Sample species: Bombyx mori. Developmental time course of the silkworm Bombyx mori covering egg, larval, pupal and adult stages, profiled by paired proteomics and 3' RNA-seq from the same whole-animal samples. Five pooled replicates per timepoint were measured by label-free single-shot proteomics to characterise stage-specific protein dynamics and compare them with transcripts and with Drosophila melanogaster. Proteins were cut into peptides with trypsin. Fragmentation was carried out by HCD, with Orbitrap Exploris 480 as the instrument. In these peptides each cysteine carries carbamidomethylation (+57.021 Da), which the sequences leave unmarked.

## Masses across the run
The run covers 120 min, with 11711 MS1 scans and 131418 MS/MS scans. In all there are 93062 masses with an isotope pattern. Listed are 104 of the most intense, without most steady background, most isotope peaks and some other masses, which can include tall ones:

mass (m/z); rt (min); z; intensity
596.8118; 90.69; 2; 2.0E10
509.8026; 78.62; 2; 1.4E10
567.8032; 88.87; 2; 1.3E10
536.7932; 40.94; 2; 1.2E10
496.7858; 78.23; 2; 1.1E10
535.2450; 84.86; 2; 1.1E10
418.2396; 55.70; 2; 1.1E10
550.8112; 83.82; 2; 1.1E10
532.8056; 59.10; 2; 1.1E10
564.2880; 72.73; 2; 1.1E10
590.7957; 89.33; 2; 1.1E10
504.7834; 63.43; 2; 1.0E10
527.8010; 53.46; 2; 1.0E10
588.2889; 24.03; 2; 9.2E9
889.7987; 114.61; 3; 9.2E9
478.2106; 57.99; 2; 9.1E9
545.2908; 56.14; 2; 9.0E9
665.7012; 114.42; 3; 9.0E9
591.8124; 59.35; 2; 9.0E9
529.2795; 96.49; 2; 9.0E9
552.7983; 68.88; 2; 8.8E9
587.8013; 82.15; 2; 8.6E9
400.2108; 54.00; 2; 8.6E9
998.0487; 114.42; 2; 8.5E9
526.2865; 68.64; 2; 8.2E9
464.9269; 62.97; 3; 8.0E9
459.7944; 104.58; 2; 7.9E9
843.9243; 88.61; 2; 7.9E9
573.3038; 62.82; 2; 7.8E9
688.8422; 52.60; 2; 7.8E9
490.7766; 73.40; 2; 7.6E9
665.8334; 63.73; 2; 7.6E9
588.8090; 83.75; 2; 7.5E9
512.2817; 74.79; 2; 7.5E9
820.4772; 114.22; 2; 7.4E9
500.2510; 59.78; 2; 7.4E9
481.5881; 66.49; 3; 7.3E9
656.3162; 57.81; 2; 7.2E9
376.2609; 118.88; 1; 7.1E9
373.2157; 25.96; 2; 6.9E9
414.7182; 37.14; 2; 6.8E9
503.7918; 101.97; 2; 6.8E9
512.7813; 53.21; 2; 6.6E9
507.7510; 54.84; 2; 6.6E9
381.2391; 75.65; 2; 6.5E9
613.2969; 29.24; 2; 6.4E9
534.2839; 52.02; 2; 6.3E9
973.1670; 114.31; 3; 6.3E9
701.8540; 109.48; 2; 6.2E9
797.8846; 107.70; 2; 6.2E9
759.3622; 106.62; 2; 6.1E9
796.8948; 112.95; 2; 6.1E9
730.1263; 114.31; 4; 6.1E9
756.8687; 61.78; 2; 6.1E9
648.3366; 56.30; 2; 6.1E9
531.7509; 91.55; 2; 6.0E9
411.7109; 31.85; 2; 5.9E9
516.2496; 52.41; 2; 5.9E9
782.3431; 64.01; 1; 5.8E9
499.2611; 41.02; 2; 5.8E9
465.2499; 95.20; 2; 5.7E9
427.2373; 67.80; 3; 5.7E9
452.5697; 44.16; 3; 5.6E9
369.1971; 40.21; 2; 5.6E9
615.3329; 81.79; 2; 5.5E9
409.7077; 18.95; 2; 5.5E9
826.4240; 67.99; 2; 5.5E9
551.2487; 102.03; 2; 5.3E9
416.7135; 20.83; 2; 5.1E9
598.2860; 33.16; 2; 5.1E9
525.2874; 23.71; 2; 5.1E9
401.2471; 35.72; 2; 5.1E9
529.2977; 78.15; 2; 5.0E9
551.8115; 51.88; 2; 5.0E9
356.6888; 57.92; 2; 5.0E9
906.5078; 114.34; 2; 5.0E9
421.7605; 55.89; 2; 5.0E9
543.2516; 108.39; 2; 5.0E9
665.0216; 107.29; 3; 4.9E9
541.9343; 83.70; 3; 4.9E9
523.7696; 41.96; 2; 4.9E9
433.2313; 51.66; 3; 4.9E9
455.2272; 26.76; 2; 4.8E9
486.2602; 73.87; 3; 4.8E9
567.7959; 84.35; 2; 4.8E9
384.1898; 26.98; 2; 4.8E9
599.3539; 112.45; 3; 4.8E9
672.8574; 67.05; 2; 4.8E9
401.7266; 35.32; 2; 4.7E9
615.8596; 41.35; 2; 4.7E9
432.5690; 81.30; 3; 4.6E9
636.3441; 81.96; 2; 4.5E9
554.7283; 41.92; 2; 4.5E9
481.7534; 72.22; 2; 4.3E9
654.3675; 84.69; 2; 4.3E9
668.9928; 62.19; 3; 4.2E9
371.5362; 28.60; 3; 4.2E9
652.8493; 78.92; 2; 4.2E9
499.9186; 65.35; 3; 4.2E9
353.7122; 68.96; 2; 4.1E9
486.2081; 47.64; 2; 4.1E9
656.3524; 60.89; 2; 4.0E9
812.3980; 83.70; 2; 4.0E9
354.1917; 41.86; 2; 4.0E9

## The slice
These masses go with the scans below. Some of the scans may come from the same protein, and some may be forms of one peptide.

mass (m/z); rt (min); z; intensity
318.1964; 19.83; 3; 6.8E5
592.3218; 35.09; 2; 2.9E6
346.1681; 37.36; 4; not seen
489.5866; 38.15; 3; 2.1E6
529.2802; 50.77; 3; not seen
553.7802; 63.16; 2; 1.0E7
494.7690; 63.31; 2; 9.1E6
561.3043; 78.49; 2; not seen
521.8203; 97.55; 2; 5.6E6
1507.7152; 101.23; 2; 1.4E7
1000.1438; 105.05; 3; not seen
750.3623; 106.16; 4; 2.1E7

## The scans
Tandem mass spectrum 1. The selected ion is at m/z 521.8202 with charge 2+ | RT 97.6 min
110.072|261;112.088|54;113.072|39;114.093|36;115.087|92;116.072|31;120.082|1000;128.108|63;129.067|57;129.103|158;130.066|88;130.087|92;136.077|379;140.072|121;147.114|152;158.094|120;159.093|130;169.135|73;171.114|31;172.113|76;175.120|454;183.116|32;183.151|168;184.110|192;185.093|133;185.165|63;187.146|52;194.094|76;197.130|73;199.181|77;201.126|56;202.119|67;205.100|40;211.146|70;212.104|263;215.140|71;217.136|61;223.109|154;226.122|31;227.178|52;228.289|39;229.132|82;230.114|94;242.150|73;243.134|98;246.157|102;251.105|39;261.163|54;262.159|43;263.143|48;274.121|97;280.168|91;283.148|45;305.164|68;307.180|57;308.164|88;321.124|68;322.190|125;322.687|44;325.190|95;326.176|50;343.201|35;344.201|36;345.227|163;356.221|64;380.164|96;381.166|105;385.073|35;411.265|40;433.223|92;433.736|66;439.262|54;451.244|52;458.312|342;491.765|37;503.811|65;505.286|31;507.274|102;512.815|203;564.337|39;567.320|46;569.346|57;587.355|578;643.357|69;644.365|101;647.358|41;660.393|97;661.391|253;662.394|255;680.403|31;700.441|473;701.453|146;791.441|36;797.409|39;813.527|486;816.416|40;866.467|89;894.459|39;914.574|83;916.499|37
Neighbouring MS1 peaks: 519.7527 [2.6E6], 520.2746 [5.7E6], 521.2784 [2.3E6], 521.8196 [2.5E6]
Suggested sequence: QTLLELVAR
How sure: 99%
Protein: Cullin family profile domain-containing protein (A0A8R2LU80)
Ion assignments: 112.088 [imm R-NH3], 158.094 [y1-NH3], 175.120 [y1], 202.119 [a2], 212.104 [b2-H2O], 229.132 [y2-NH3], 230.114 [b2], 246.157 [y2], 325.190 [b3-H2O], 326.176 [b3-NH3], 343.201 [b3], 345.227 [y3], 356.221 [LLE internal], 439.262 [b4-NH3], 458.312 [y4], 512.815 [prec-H2O++], 567.320 [b5-H2O], 569.346 [y5-H2O], 587.355 [y5], 680.403 [b6-H2O], 700.441 [y6], 813.527 [y7], 914.574 [y8]

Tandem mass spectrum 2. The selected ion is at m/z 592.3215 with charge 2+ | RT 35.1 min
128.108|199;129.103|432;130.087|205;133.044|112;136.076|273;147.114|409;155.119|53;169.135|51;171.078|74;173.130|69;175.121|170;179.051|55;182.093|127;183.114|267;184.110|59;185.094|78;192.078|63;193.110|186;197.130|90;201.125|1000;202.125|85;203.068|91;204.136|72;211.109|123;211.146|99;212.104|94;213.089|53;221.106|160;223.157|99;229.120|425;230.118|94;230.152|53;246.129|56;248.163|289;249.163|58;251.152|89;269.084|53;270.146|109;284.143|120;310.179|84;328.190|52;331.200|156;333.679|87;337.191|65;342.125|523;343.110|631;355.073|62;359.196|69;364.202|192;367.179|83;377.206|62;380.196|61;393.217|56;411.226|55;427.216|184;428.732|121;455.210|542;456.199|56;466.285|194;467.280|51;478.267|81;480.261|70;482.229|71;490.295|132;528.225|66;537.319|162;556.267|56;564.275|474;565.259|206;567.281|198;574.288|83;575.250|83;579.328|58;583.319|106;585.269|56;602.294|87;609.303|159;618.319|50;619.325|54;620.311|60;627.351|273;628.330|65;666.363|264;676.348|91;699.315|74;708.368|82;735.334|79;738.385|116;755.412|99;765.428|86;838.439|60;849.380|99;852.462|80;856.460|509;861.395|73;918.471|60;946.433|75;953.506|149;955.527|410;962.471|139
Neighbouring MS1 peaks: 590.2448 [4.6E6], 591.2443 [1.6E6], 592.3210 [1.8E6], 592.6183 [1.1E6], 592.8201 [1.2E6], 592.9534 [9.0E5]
Suggested sequence: EVVTQHLETK
How sure: 99%
Protein: Cullin family profile domain-containing protein (A0A8R2LU80)
Ion assignments: 129.103 [y1-H2O], 130.087 [y1-NH3], 147.114 [y1], 201.125 [a2], 211.109 [b2-H2O], 229.120 [b2], 230.152 [y2-H2O], 248.163 [y2], 310.179 [b3-H2O], 328.190 [b3], 359.196 [y3-H2O], 367.179 [TQH internal], 377.206 [y3], 380.196 [HLE internal], 411.226 [b4-H2O], 428.732 [y7++], 478.267 [y8++], 480.261 [TQHL internal], 490.295 [y4], 583.319 [prec-H2O++], 627.351 [y5], 676.348 [b6-H2O], 738.385 [y6-NH3], 755.412 [y6], 856.460 [y7], 918.471 [b8-H2O], 955.527 [y8]

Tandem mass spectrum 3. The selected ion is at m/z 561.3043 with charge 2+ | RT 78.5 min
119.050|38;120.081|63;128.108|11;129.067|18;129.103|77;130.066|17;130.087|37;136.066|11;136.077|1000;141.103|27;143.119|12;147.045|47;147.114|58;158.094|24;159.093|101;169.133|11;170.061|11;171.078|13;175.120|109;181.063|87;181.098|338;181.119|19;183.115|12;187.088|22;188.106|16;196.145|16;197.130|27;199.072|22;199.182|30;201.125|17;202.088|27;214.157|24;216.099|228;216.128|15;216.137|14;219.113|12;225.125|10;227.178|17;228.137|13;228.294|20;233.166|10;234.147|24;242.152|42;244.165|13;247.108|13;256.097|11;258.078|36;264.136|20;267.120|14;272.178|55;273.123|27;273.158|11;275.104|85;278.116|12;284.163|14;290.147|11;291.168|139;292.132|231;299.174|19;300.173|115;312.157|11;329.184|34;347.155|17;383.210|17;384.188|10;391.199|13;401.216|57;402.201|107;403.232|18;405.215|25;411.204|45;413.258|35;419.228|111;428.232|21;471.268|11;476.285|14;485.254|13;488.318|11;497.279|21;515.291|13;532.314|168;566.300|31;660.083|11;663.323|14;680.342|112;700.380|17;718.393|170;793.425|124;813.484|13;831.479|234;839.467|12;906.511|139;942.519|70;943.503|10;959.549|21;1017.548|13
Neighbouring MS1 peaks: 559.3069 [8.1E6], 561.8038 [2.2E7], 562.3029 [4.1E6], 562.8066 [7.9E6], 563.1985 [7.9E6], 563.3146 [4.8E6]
Suggested sequence: SQLLNYIDR
How sure: 99%
Protein: DNA replication licensing factor MCM7 (MCM7, Q60GE6)
Ion assignments: 136.077 [imm Y], 158.094 [y1-NH3], 175.120 [y1], 188.106 [a2], 199.072 [b2-NH3], 216.099 [b2], 273.123 [y2-NH3], 290.147 [y2], 312.157 [b3-NH3], 329.184 [b3], 391.199 [LNY internal], 403.232 [y3], 566.300 [y4], 680.342 [y5], 793.425 [y6], 906.511 [y7], 1017.548 [y8-NH3]

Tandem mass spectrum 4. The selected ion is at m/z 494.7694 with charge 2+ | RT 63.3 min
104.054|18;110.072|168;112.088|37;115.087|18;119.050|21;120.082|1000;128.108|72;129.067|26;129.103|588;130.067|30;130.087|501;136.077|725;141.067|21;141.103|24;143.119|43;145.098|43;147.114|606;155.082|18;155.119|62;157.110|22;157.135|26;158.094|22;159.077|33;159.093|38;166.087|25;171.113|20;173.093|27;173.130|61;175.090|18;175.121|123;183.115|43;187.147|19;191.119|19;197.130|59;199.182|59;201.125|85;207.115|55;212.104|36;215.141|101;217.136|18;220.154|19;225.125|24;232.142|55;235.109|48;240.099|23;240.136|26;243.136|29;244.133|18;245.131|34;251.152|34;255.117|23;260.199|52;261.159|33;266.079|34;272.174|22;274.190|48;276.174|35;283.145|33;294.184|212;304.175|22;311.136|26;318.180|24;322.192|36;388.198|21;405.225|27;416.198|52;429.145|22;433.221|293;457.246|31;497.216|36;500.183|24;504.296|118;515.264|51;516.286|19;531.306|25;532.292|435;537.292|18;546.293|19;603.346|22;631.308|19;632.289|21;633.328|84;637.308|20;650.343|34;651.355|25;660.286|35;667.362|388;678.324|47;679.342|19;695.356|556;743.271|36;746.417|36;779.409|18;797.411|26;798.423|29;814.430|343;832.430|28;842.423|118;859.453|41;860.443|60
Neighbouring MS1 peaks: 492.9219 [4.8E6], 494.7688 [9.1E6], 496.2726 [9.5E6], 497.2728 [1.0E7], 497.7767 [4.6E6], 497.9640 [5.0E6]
Suggested sequence: RFEVYFK
How sure: 99%
Protein: DNA replication licensing factor MCM7 (MCM7, Q60GE6)
Ion assignments: 112.088 [imm R-NH3], 120.082 [imm F], 129.103 [y1-H2O], 130.087 [y1-NH3], 136.077 [imm Y], 147.114 [y1], 276.174 [y2-H2O], 294.184 [y2], 304.175 [b2], 405.225 [a3], 416.198 [b3-NH3], 433.221 [b3], 457.246 [y3], 504.296 [a4], 515.264 [b4-NH3], 532.292 [b4], 667.362 [a5], 678.324 [b5-NH3], 695.356 [b5], 814.430 [a6], 832.430 [y6], 842.423 [b6]

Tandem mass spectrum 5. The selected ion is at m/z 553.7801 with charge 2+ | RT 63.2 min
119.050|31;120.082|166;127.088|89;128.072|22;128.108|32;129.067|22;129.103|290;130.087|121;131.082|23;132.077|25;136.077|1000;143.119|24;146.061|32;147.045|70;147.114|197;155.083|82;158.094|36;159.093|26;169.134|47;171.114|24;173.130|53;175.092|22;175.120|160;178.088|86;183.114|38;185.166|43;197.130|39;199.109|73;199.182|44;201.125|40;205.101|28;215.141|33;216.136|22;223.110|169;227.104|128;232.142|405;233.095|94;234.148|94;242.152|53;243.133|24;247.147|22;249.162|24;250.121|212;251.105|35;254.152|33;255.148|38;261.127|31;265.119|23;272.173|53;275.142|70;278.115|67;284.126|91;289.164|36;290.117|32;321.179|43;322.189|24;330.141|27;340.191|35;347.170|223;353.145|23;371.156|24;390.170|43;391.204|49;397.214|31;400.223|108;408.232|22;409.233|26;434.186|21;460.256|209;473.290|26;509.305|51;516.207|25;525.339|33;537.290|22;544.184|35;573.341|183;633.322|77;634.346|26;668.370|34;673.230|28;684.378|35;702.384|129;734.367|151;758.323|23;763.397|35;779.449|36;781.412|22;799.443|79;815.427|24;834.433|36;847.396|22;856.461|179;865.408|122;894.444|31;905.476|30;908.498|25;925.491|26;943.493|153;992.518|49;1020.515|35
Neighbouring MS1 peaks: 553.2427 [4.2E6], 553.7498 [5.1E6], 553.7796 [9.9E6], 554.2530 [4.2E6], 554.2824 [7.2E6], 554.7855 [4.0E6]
Suggested sequence: AGIMTCLNAR
How sure: 90%
Protein: DNA replication licensing factor MCM7 (MCM7, Q60GE6)
Ion assignments: 129.067 [b2], 158.094 [y1-NH3], 175.120 [y1], 242.152 [b3], 473.290 [y4], 633.322 [y5], 734.367 [y6], 847.396 [y7-H2O], 865.408 [y7]

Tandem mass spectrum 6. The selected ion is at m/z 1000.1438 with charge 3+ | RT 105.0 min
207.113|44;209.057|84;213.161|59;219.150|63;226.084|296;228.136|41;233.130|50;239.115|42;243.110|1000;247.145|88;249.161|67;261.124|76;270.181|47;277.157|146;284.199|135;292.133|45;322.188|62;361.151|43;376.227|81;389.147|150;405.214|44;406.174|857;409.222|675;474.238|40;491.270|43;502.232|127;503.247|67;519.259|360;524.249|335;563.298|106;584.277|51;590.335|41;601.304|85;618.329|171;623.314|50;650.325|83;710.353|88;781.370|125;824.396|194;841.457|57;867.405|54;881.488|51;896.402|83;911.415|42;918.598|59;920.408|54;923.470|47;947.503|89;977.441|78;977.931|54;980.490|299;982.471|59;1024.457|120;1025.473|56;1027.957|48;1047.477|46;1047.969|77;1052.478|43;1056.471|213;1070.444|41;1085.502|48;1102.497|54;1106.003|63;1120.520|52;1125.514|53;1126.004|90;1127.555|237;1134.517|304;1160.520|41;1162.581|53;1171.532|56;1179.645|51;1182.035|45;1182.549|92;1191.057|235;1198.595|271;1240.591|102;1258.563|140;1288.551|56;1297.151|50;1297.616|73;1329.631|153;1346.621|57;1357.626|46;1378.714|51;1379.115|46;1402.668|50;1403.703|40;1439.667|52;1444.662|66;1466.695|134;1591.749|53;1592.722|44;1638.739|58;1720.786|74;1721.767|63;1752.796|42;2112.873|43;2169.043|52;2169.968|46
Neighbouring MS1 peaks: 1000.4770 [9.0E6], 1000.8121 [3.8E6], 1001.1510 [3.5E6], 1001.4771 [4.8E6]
Suggested sequence: NQYLVLGVGTNSNGDHMAFGVNSVDSFR
How sure: 75%
Could also be: other (25%)
Ion assignments: 213.161 [LV internal], 226.084 [b2-NH3], 243.110 [b2], 249.161 [YL-CO internal], 270.181 [VLG internal], 277.157 [YL internal], 292.133 [QY internal], 322.188 [y2], 376.227 [YLV internal], 389.147 [b3-NH3], 405.214 [QYL internal], 406.174 [b3], 409.222 [y3], 502.232 [b4-NH3], 519.259 [b4], 524.249 [y4], 590.335 [a5], 601.304 [b5-NH3], 618.329 [b5], 623.314 [y5], 710.353 [y6], 824.396 [y7], 911.415 [y17-H2O++], 920.408 [y17++], 923.470 [y8], 977.441 [y18++], 980.490 [y9], 1027.957 [y19++], 1056.471 [y20++], 1106.003 [y21++], 1125.514 [y22-H2O++], 1126.004 [y22-NH3++], 1127.555 [y10], 1134.517 [y22++], 1182.549 [y23-NH3++], 1191.057 [y23++], 1198.595 [y11], 1240.591 [y24++], 1329.631 [y12], 1466.695 [y13], 1638.739 [y15], 1752.796 [y16]

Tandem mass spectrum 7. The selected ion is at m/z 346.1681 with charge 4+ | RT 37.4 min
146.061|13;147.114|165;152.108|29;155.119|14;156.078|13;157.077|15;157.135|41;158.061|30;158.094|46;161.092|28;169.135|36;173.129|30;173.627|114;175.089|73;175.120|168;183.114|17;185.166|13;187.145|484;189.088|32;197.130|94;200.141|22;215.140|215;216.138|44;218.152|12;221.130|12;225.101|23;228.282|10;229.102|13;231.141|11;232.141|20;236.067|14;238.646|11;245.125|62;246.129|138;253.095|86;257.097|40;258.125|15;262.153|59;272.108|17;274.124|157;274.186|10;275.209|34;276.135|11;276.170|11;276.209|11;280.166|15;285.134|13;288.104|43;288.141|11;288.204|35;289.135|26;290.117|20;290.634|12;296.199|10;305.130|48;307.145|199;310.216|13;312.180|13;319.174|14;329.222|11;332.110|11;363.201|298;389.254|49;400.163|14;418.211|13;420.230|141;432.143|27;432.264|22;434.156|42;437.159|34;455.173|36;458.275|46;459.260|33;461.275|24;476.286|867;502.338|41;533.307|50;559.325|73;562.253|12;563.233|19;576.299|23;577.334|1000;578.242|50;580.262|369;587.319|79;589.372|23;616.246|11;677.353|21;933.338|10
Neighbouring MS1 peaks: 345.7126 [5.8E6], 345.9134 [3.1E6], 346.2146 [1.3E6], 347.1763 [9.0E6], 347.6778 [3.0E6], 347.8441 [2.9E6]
Suggested sequence: unknown

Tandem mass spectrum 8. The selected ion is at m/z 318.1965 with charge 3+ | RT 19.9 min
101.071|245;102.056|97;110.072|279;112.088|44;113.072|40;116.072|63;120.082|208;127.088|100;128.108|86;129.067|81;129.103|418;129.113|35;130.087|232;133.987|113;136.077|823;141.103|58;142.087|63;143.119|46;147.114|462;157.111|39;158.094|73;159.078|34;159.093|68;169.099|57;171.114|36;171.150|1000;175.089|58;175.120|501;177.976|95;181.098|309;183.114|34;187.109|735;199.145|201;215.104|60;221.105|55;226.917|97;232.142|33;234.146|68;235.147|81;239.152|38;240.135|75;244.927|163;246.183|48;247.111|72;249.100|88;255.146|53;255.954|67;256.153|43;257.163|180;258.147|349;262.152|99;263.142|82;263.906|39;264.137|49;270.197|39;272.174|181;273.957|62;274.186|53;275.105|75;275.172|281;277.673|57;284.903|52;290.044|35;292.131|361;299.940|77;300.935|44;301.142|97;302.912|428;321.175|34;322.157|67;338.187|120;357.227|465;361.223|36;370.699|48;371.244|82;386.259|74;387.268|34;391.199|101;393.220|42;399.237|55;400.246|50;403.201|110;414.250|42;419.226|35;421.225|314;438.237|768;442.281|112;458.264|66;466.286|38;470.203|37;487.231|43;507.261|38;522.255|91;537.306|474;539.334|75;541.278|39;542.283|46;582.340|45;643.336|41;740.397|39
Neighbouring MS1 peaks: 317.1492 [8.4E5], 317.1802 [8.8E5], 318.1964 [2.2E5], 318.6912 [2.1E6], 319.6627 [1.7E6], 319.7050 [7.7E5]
Suggested sequence: RKEPAVPR
How sure: 90%
Protein: DNA replication licensing factor MCM7 (MCM7, Q60GE6)
Ion assignments: 102.056 [imm E], 112.088 [imm R-NH3], 129.113 [a1], 157.111 [y1-H2O], 158.094 [y1-NH3], 175.120 [y1], 255.146 [y2-NH3], 256.153 [b4++], 272.174 [y2], 371.244 [y3], 414.250 [b3], 442.281 [y4], 539.334 [y5], 582.340 [b5]

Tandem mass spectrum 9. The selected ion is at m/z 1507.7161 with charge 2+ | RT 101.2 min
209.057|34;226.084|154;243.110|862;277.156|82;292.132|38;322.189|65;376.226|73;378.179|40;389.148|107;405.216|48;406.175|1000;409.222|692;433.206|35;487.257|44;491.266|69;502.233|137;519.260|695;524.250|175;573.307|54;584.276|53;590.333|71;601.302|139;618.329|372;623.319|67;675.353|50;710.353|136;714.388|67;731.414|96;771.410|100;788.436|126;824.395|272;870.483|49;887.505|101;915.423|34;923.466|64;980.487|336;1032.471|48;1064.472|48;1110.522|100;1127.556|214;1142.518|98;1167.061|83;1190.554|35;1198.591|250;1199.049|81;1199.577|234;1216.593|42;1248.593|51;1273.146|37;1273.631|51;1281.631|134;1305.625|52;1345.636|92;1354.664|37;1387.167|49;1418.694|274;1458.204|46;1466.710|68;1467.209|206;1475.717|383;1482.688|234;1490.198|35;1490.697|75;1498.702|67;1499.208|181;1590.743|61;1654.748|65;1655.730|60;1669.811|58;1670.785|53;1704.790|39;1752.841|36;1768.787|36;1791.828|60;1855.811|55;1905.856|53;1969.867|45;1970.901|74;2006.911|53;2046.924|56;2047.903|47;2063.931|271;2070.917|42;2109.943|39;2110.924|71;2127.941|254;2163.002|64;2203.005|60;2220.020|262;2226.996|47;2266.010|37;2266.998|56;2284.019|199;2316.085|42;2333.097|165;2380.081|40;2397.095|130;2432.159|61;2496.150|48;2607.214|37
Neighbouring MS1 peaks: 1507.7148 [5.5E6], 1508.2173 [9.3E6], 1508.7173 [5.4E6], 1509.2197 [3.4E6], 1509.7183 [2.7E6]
Suggested sequence: NQYLVLGVGTNSNGDHM[+15.9949]AFGVNSVDSFR
How sure: 75%
Could also be: other (25%)
Ion assignments: 226.084 [b2-NH3], 243.110 [b2], 277.156 [YL internal], 292.132 [QY internal], 322.189 [y2], 376.226 [YLV internal], 378.179 [a3], 389.148 [b3-NH3], 405.216 [QYL internal], 406.175 [b3], 409.222 [y3], 491.266 [a4], 502.233 [b4-NH3], 519.260 [b4], 524.250 [y4], 590.333 [a5], 601.302 [b5-NH3], 618.329 [b5], 623.319 [y5], 710.353 [y6], 714.388 [b6-NH3], 731.414 [b6], 771.410 [b7-NH3], 788.436 [b7], 824.395 [y7], 870.483 [b8-NH3], 887.505 [b8], 923.466 [y8], 980.487 [y9], 1032.471 [y20-CH4SO++], 1064.472 [y20++], 1110.522 [y10-NH3], 1127.556 [y10], 1142.518 [y22++], 1167.061 [y23-CH4SO++], 1190.554 [y23-NH3++], 1198.591 [y11], 1199.049 [y23++], 1216.593 [y24-CH4SO++], 1248.593 [y24++], 1281.631 [y12-CH4SO], 1345.636 [y12], 1418.694 [y13-CH4SO], 1475.717 [prec-CH4SO++], 1482.688 [y13], 1498.702 [prec-H2O++], 1499.208 [prec-NH3++], 1590.743 [y15-CH4SO], 1654.748 [y15], 1669.811 [b16], 1704.790 [y16-CH4SO], 1752.841 [b17-CH4SO], 1768.787 [y16], 1791.828 [y17-CH4SO], 1855.811 [y17], 1905.856 [y18-CH4SO], 1969.867 [y18], 2006.911 [y19-CH4SO], 2063.931 [y20-CH4SO], 2070.917 [y19], 2127.941 [y20], 2163.002 [y21-CH4SO], 2220.020 [y22-CH4SO], 2226.996 [y21], 2266.010 [y22-H2O], 2266.998 [y22-NH3], 2284.019 [y22], 2333.097 [y23-CH4SO], 2380.081 [y23-NH3], 2397.095 [y23]

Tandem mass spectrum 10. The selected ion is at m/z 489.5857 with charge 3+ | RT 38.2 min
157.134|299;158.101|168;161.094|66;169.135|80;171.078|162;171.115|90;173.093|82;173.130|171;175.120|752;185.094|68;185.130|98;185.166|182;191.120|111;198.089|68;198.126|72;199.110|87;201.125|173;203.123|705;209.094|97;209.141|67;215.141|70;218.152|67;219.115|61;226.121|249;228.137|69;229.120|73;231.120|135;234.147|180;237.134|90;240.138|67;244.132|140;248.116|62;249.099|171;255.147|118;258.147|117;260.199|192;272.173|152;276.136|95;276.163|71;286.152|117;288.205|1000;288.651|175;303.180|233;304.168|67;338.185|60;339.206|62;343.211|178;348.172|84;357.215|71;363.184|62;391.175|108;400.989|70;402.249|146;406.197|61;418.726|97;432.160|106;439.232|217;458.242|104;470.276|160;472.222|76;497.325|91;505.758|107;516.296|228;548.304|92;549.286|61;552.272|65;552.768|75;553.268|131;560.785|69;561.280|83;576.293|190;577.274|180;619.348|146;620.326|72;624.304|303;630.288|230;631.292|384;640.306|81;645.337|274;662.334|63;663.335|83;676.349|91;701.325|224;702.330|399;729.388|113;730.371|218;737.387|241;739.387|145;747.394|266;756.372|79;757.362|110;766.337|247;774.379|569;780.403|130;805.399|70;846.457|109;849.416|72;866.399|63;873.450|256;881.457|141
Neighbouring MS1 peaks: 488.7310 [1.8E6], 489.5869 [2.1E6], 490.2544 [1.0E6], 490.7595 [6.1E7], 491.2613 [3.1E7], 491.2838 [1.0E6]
Suggested sequence: QSLQHVEENVQR
How sure: 99%
Protein: DNA replication licensing factor MCM7 (MCM7, Q60GE6)
Ion assignments: 175.120 [y1], 198.089 [b2-H2O], 286.152 [y2-NH3], 288.651 [b5-H2O++], 303.180 [y2], 338.185 [b6-H2O++], 402.249 [y3], 439.232 [b4-H2O], 505.758 [y8++], 516.296 [y4], 560.785 [y9-H2O++], 561.280 [y9-NH3++], 576.293 [b5-H2O], 577.274 [b5-NH3], 645.337 [y5], 676.349 [b6-NH3], 756.372 [y6-H2O], 774.379 [y6], 873.450 [y7]

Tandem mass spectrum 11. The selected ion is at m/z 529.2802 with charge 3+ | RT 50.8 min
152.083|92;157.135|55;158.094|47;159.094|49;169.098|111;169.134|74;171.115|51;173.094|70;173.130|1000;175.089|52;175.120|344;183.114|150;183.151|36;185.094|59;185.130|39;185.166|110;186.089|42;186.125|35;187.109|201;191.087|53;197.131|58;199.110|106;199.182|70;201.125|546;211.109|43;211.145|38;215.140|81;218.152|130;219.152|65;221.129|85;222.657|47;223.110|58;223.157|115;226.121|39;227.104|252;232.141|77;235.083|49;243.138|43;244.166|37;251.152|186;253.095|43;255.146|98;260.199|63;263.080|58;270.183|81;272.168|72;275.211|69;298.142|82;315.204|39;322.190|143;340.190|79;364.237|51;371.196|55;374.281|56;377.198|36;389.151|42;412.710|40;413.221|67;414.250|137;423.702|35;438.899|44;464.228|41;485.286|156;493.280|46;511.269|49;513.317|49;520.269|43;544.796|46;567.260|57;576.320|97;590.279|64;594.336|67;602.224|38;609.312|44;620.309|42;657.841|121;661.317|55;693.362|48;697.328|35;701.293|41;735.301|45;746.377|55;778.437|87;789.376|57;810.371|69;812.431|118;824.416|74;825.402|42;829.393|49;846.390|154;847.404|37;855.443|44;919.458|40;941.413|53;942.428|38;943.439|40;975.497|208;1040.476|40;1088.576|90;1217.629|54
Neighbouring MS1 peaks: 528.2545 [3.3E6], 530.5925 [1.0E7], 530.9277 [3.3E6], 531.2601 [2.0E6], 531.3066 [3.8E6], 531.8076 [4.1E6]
Suggested sequence: SLAPEIYGHEDVKK
How sure: 99%
Protein: DNA replication licensing factor MCM7 (MCM7, Q60GE6)
Ion assignments: 173.130 [a2], 183.114 [b2-H2O], 201.125 [b2], 244.166 [a3], 275.211 [y2], 298.142 [APE internal], 340.190 [PEI internal], 374.281 [y3], 438.899 [y11+++], 544.796 [y9++], 609.312 [y10++], 657.841 [y11++], 693.362 [y12++], 812.431 [y7], 975.497 [y8], 1088.576 [y9], 1217.629 [y10]

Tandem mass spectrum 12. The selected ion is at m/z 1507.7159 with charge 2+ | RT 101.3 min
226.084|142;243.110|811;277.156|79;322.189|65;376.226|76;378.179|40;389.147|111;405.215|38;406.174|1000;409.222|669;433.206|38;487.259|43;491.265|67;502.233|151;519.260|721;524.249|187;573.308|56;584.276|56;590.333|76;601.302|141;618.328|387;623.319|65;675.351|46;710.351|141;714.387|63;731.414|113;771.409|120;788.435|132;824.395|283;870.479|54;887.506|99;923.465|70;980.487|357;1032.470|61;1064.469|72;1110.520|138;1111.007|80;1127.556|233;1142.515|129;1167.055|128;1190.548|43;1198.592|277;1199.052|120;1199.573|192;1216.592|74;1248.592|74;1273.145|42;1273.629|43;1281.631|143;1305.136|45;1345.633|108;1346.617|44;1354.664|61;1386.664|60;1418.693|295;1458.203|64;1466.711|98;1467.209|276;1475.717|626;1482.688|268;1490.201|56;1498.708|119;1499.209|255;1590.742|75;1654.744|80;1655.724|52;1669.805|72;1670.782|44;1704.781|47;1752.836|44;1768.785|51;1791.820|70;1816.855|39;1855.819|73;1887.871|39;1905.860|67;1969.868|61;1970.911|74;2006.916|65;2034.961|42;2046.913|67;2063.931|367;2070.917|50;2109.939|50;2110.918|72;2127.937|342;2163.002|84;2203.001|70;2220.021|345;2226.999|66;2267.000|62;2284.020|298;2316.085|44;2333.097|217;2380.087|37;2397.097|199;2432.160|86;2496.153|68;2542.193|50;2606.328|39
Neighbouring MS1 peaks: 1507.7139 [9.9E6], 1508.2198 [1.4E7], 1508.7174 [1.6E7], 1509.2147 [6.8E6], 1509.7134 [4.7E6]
Suggested sequence: NQYLVLGVGTNSNGDHM[+15.9949]AFGVNSVDSFR
How sure: 75%
Could also be: other (25%)
Ion assignments: 226.084 [b2-NH3], 243.110 [b2], 277.156 [YL internal], 322.189 [y2], 376.226 [YLV internal], 378.179 [a3], 389.147 [b3-NH3], 405.215 [QYL internal], 406.174 [b3], 409.222 [y3], 491.265 [a4], 502.233 [b4-NH3], 519.260 [b4], 524.249 [y4], 590.333 [a5], 601.302 [b5-NH3], 618.328 [b5], 623.319 [y5], 710.351 [y6], 714.387 [b6-NH3], 731.414 [b6], 771.409 [b7-NH3], 788.435 [b7], 824.395 [y7], 870.479 [b8-NH3], 887.506 [b8], 923.465 [y8], 980.487 [y9], 1032.470 [y20-CH4SO++], 1064.469 [y20++], 1110.520 [y10-NH3], 1127.556 [y10], 1142.515 [y22++], 1167.055 [y23-CH4SO++], 1190.548 [y23-NH3++], 1198.592 [y11], 1199.052 [y23++], 1216.592 [y24-CH4SO++], 1248.592 [y24++], 1281.631 [y12-CH4SO], 1305.136 [y25++], 1345.633 [y12], 1354.664 [y26-CH4SO++], 1386.664 [y26++], 1418.693 [y13-CH4SO], 1475.717 [prec-CH4SO++], 1482.688 [y13], 1498.708 [prec-H2O++], 1499.209 [prec-NH3++], 1590.742 [y15-CH4SO], 1654.744 [y15], 1669.805 [b16], 1704.781 [y16-CH4SO], 1752.836 [b17-CH4SO], 1768.785 [y16], 1791.820 [y17-CH4SO], 1816.855 [b17], 1855.819 [y17], 1887.871 [b18], 1905.860 [y18-CH4SO], 1969.868 [y18], 2006.916 [y19-CH4SO], 2034.961 [b19], 2063.931 [y20-CH4SO], 2070.917 [y19], 2110.918 [y20-NH3], 2127.937 [y20], 2163.002 [y21-CH4SO], 2220.021 [y22-CH4SO], 2226.999 [y21], 2267.000 [y22-NH3], 2284.020 [y22], 2333.097 [y23-CH4SO], 2380.087 [y23-NH3], 2397.097 [y23]

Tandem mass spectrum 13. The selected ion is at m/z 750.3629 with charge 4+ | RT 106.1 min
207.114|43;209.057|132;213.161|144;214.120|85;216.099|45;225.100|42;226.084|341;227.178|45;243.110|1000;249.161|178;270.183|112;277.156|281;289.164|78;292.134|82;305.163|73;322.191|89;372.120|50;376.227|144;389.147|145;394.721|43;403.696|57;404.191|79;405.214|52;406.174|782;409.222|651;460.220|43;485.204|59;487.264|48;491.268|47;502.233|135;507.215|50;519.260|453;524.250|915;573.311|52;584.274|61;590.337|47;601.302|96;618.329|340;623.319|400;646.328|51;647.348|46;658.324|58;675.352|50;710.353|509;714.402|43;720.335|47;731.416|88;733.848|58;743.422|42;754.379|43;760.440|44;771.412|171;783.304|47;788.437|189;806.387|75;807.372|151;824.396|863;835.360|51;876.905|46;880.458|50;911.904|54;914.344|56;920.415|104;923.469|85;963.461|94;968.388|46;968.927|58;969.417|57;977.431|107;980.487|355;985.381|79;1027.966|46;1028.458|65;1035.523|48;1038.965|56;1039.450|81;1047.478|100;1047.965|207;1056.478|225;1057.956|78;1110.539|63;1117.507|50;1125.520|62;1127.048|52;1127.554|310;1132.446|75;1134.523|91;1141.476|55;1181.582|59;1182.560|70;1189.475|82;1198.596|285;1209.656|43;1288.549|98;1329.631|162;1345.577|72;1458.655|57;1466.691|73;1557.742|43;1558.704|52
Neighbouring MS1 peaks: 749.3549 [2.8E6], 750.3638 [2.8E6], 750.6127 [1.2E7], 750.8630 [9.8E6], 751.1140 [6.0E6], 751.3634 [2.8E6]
Suggested sequence: NQYLVLGVGTNSNGDHMAFGVNSVDSFR
How sure: 75%
Could also be: other (25%)
Ion assignments: 213.161 [LV internal], 214.120 [VN internal], 216.099 [TN internal], 225.100 [b2-H2O], 226.084 [b2-NH3], 243.110 [b2], 249.161 [YL-CO internal], 270.183 [VLG internal], 277.156 [YL internal], 292.134 [QY internal], 305.163 [y2-NH3], 322.191 [y2], 376.227 [YLV internal], 389.147 [b3-NH3], 403.696 [y7-H2O++], 404.191 [y7-NH3++], 405.214 [QYL internal], 406.174 [b3], 409.222 [y3], 491.268 [a4], 502.233 [b4-NH3], 519.260 [b4], 524.250 [y4], 590.337 [a5], 601.302 [b5-NH3], 618.329 [b5], 623.319 [y5], 710.353 [y6], 731.416 [b6], 733.848 [y13++], 760.440 [a7], 771.412 [b7-NH3], 788.437 [b7], 806.387 [y7-H2O], 807.372 [y7-NH3], 824.396 [y7], 876.905 [y16++], 911.904 [y17-NH3++], 920.415 [y17++], 923.469 [y8], 963.461 [y9-NH3], 968.927 [y18-NH3++], 977.431 [y18++], 980.487 [y9], 1027.966 [y19++], 1028.458 [y19++ M+1], 1047.965 [y20-NH3++], 1056.478 [y20++], 1110.539 [y10-NH3], 1125.520 [y22-H2O++], 1127.554 [y10], 1134.523 [y22++], 1198.596 [y11], 1329.631 [y12], 1466.691 [y13]

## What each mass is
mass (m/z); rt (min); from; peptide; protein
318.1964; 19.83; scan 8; RKEPAVPR; MCM7
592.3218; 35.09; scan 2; EVVTQHLETK; Cullin family profile domain-containing protein (A0A8R2LU80)
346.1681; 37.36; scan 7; unknown; -
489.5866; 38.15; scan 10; QSLQHVEENVQR; MCM7
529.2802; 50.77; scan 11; SLAPEIYGHEDVKK; MCM7
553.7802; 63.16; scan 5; AGIMTCLNAR; MCM7
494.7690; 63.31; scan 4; RFEVYFK; MCM7
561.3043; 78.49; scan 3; SQLLNYIDR; MCM7
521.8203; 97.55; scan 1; QTLLELVAR; Cullin family profile domain-containing protein (A0A8R2LU80)
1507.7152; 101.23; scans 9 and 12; NQYLVLGVGTNSNGDHM[+15.9949]AFGVNSVDSFR (uncertain); -
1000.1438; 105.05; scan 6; NQYLVLGVGTNSNGDHMAFGVNSVDSFR (uncertain); -
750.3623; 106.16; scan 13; NQYLVLGVGTNSNGDHMAFGVNSVDSFR (uncertain); -

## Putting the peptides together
- Scans 1 and 2: 2 peptides of Cullin family profile domain-containing protein (A0A8R2LU80). These scans cover residues 79-88 and 163-171 of its 756 residues.
- Scans 3, 4, 5, 8, 10 and 11: 6 peptides of DNA replication licensing factor MCM7 (MCM7, Q60GE6). These scans cover residues 134-140, 339-352, 388-396, 472-481, 568-575 and 642-653 of its 719 residues.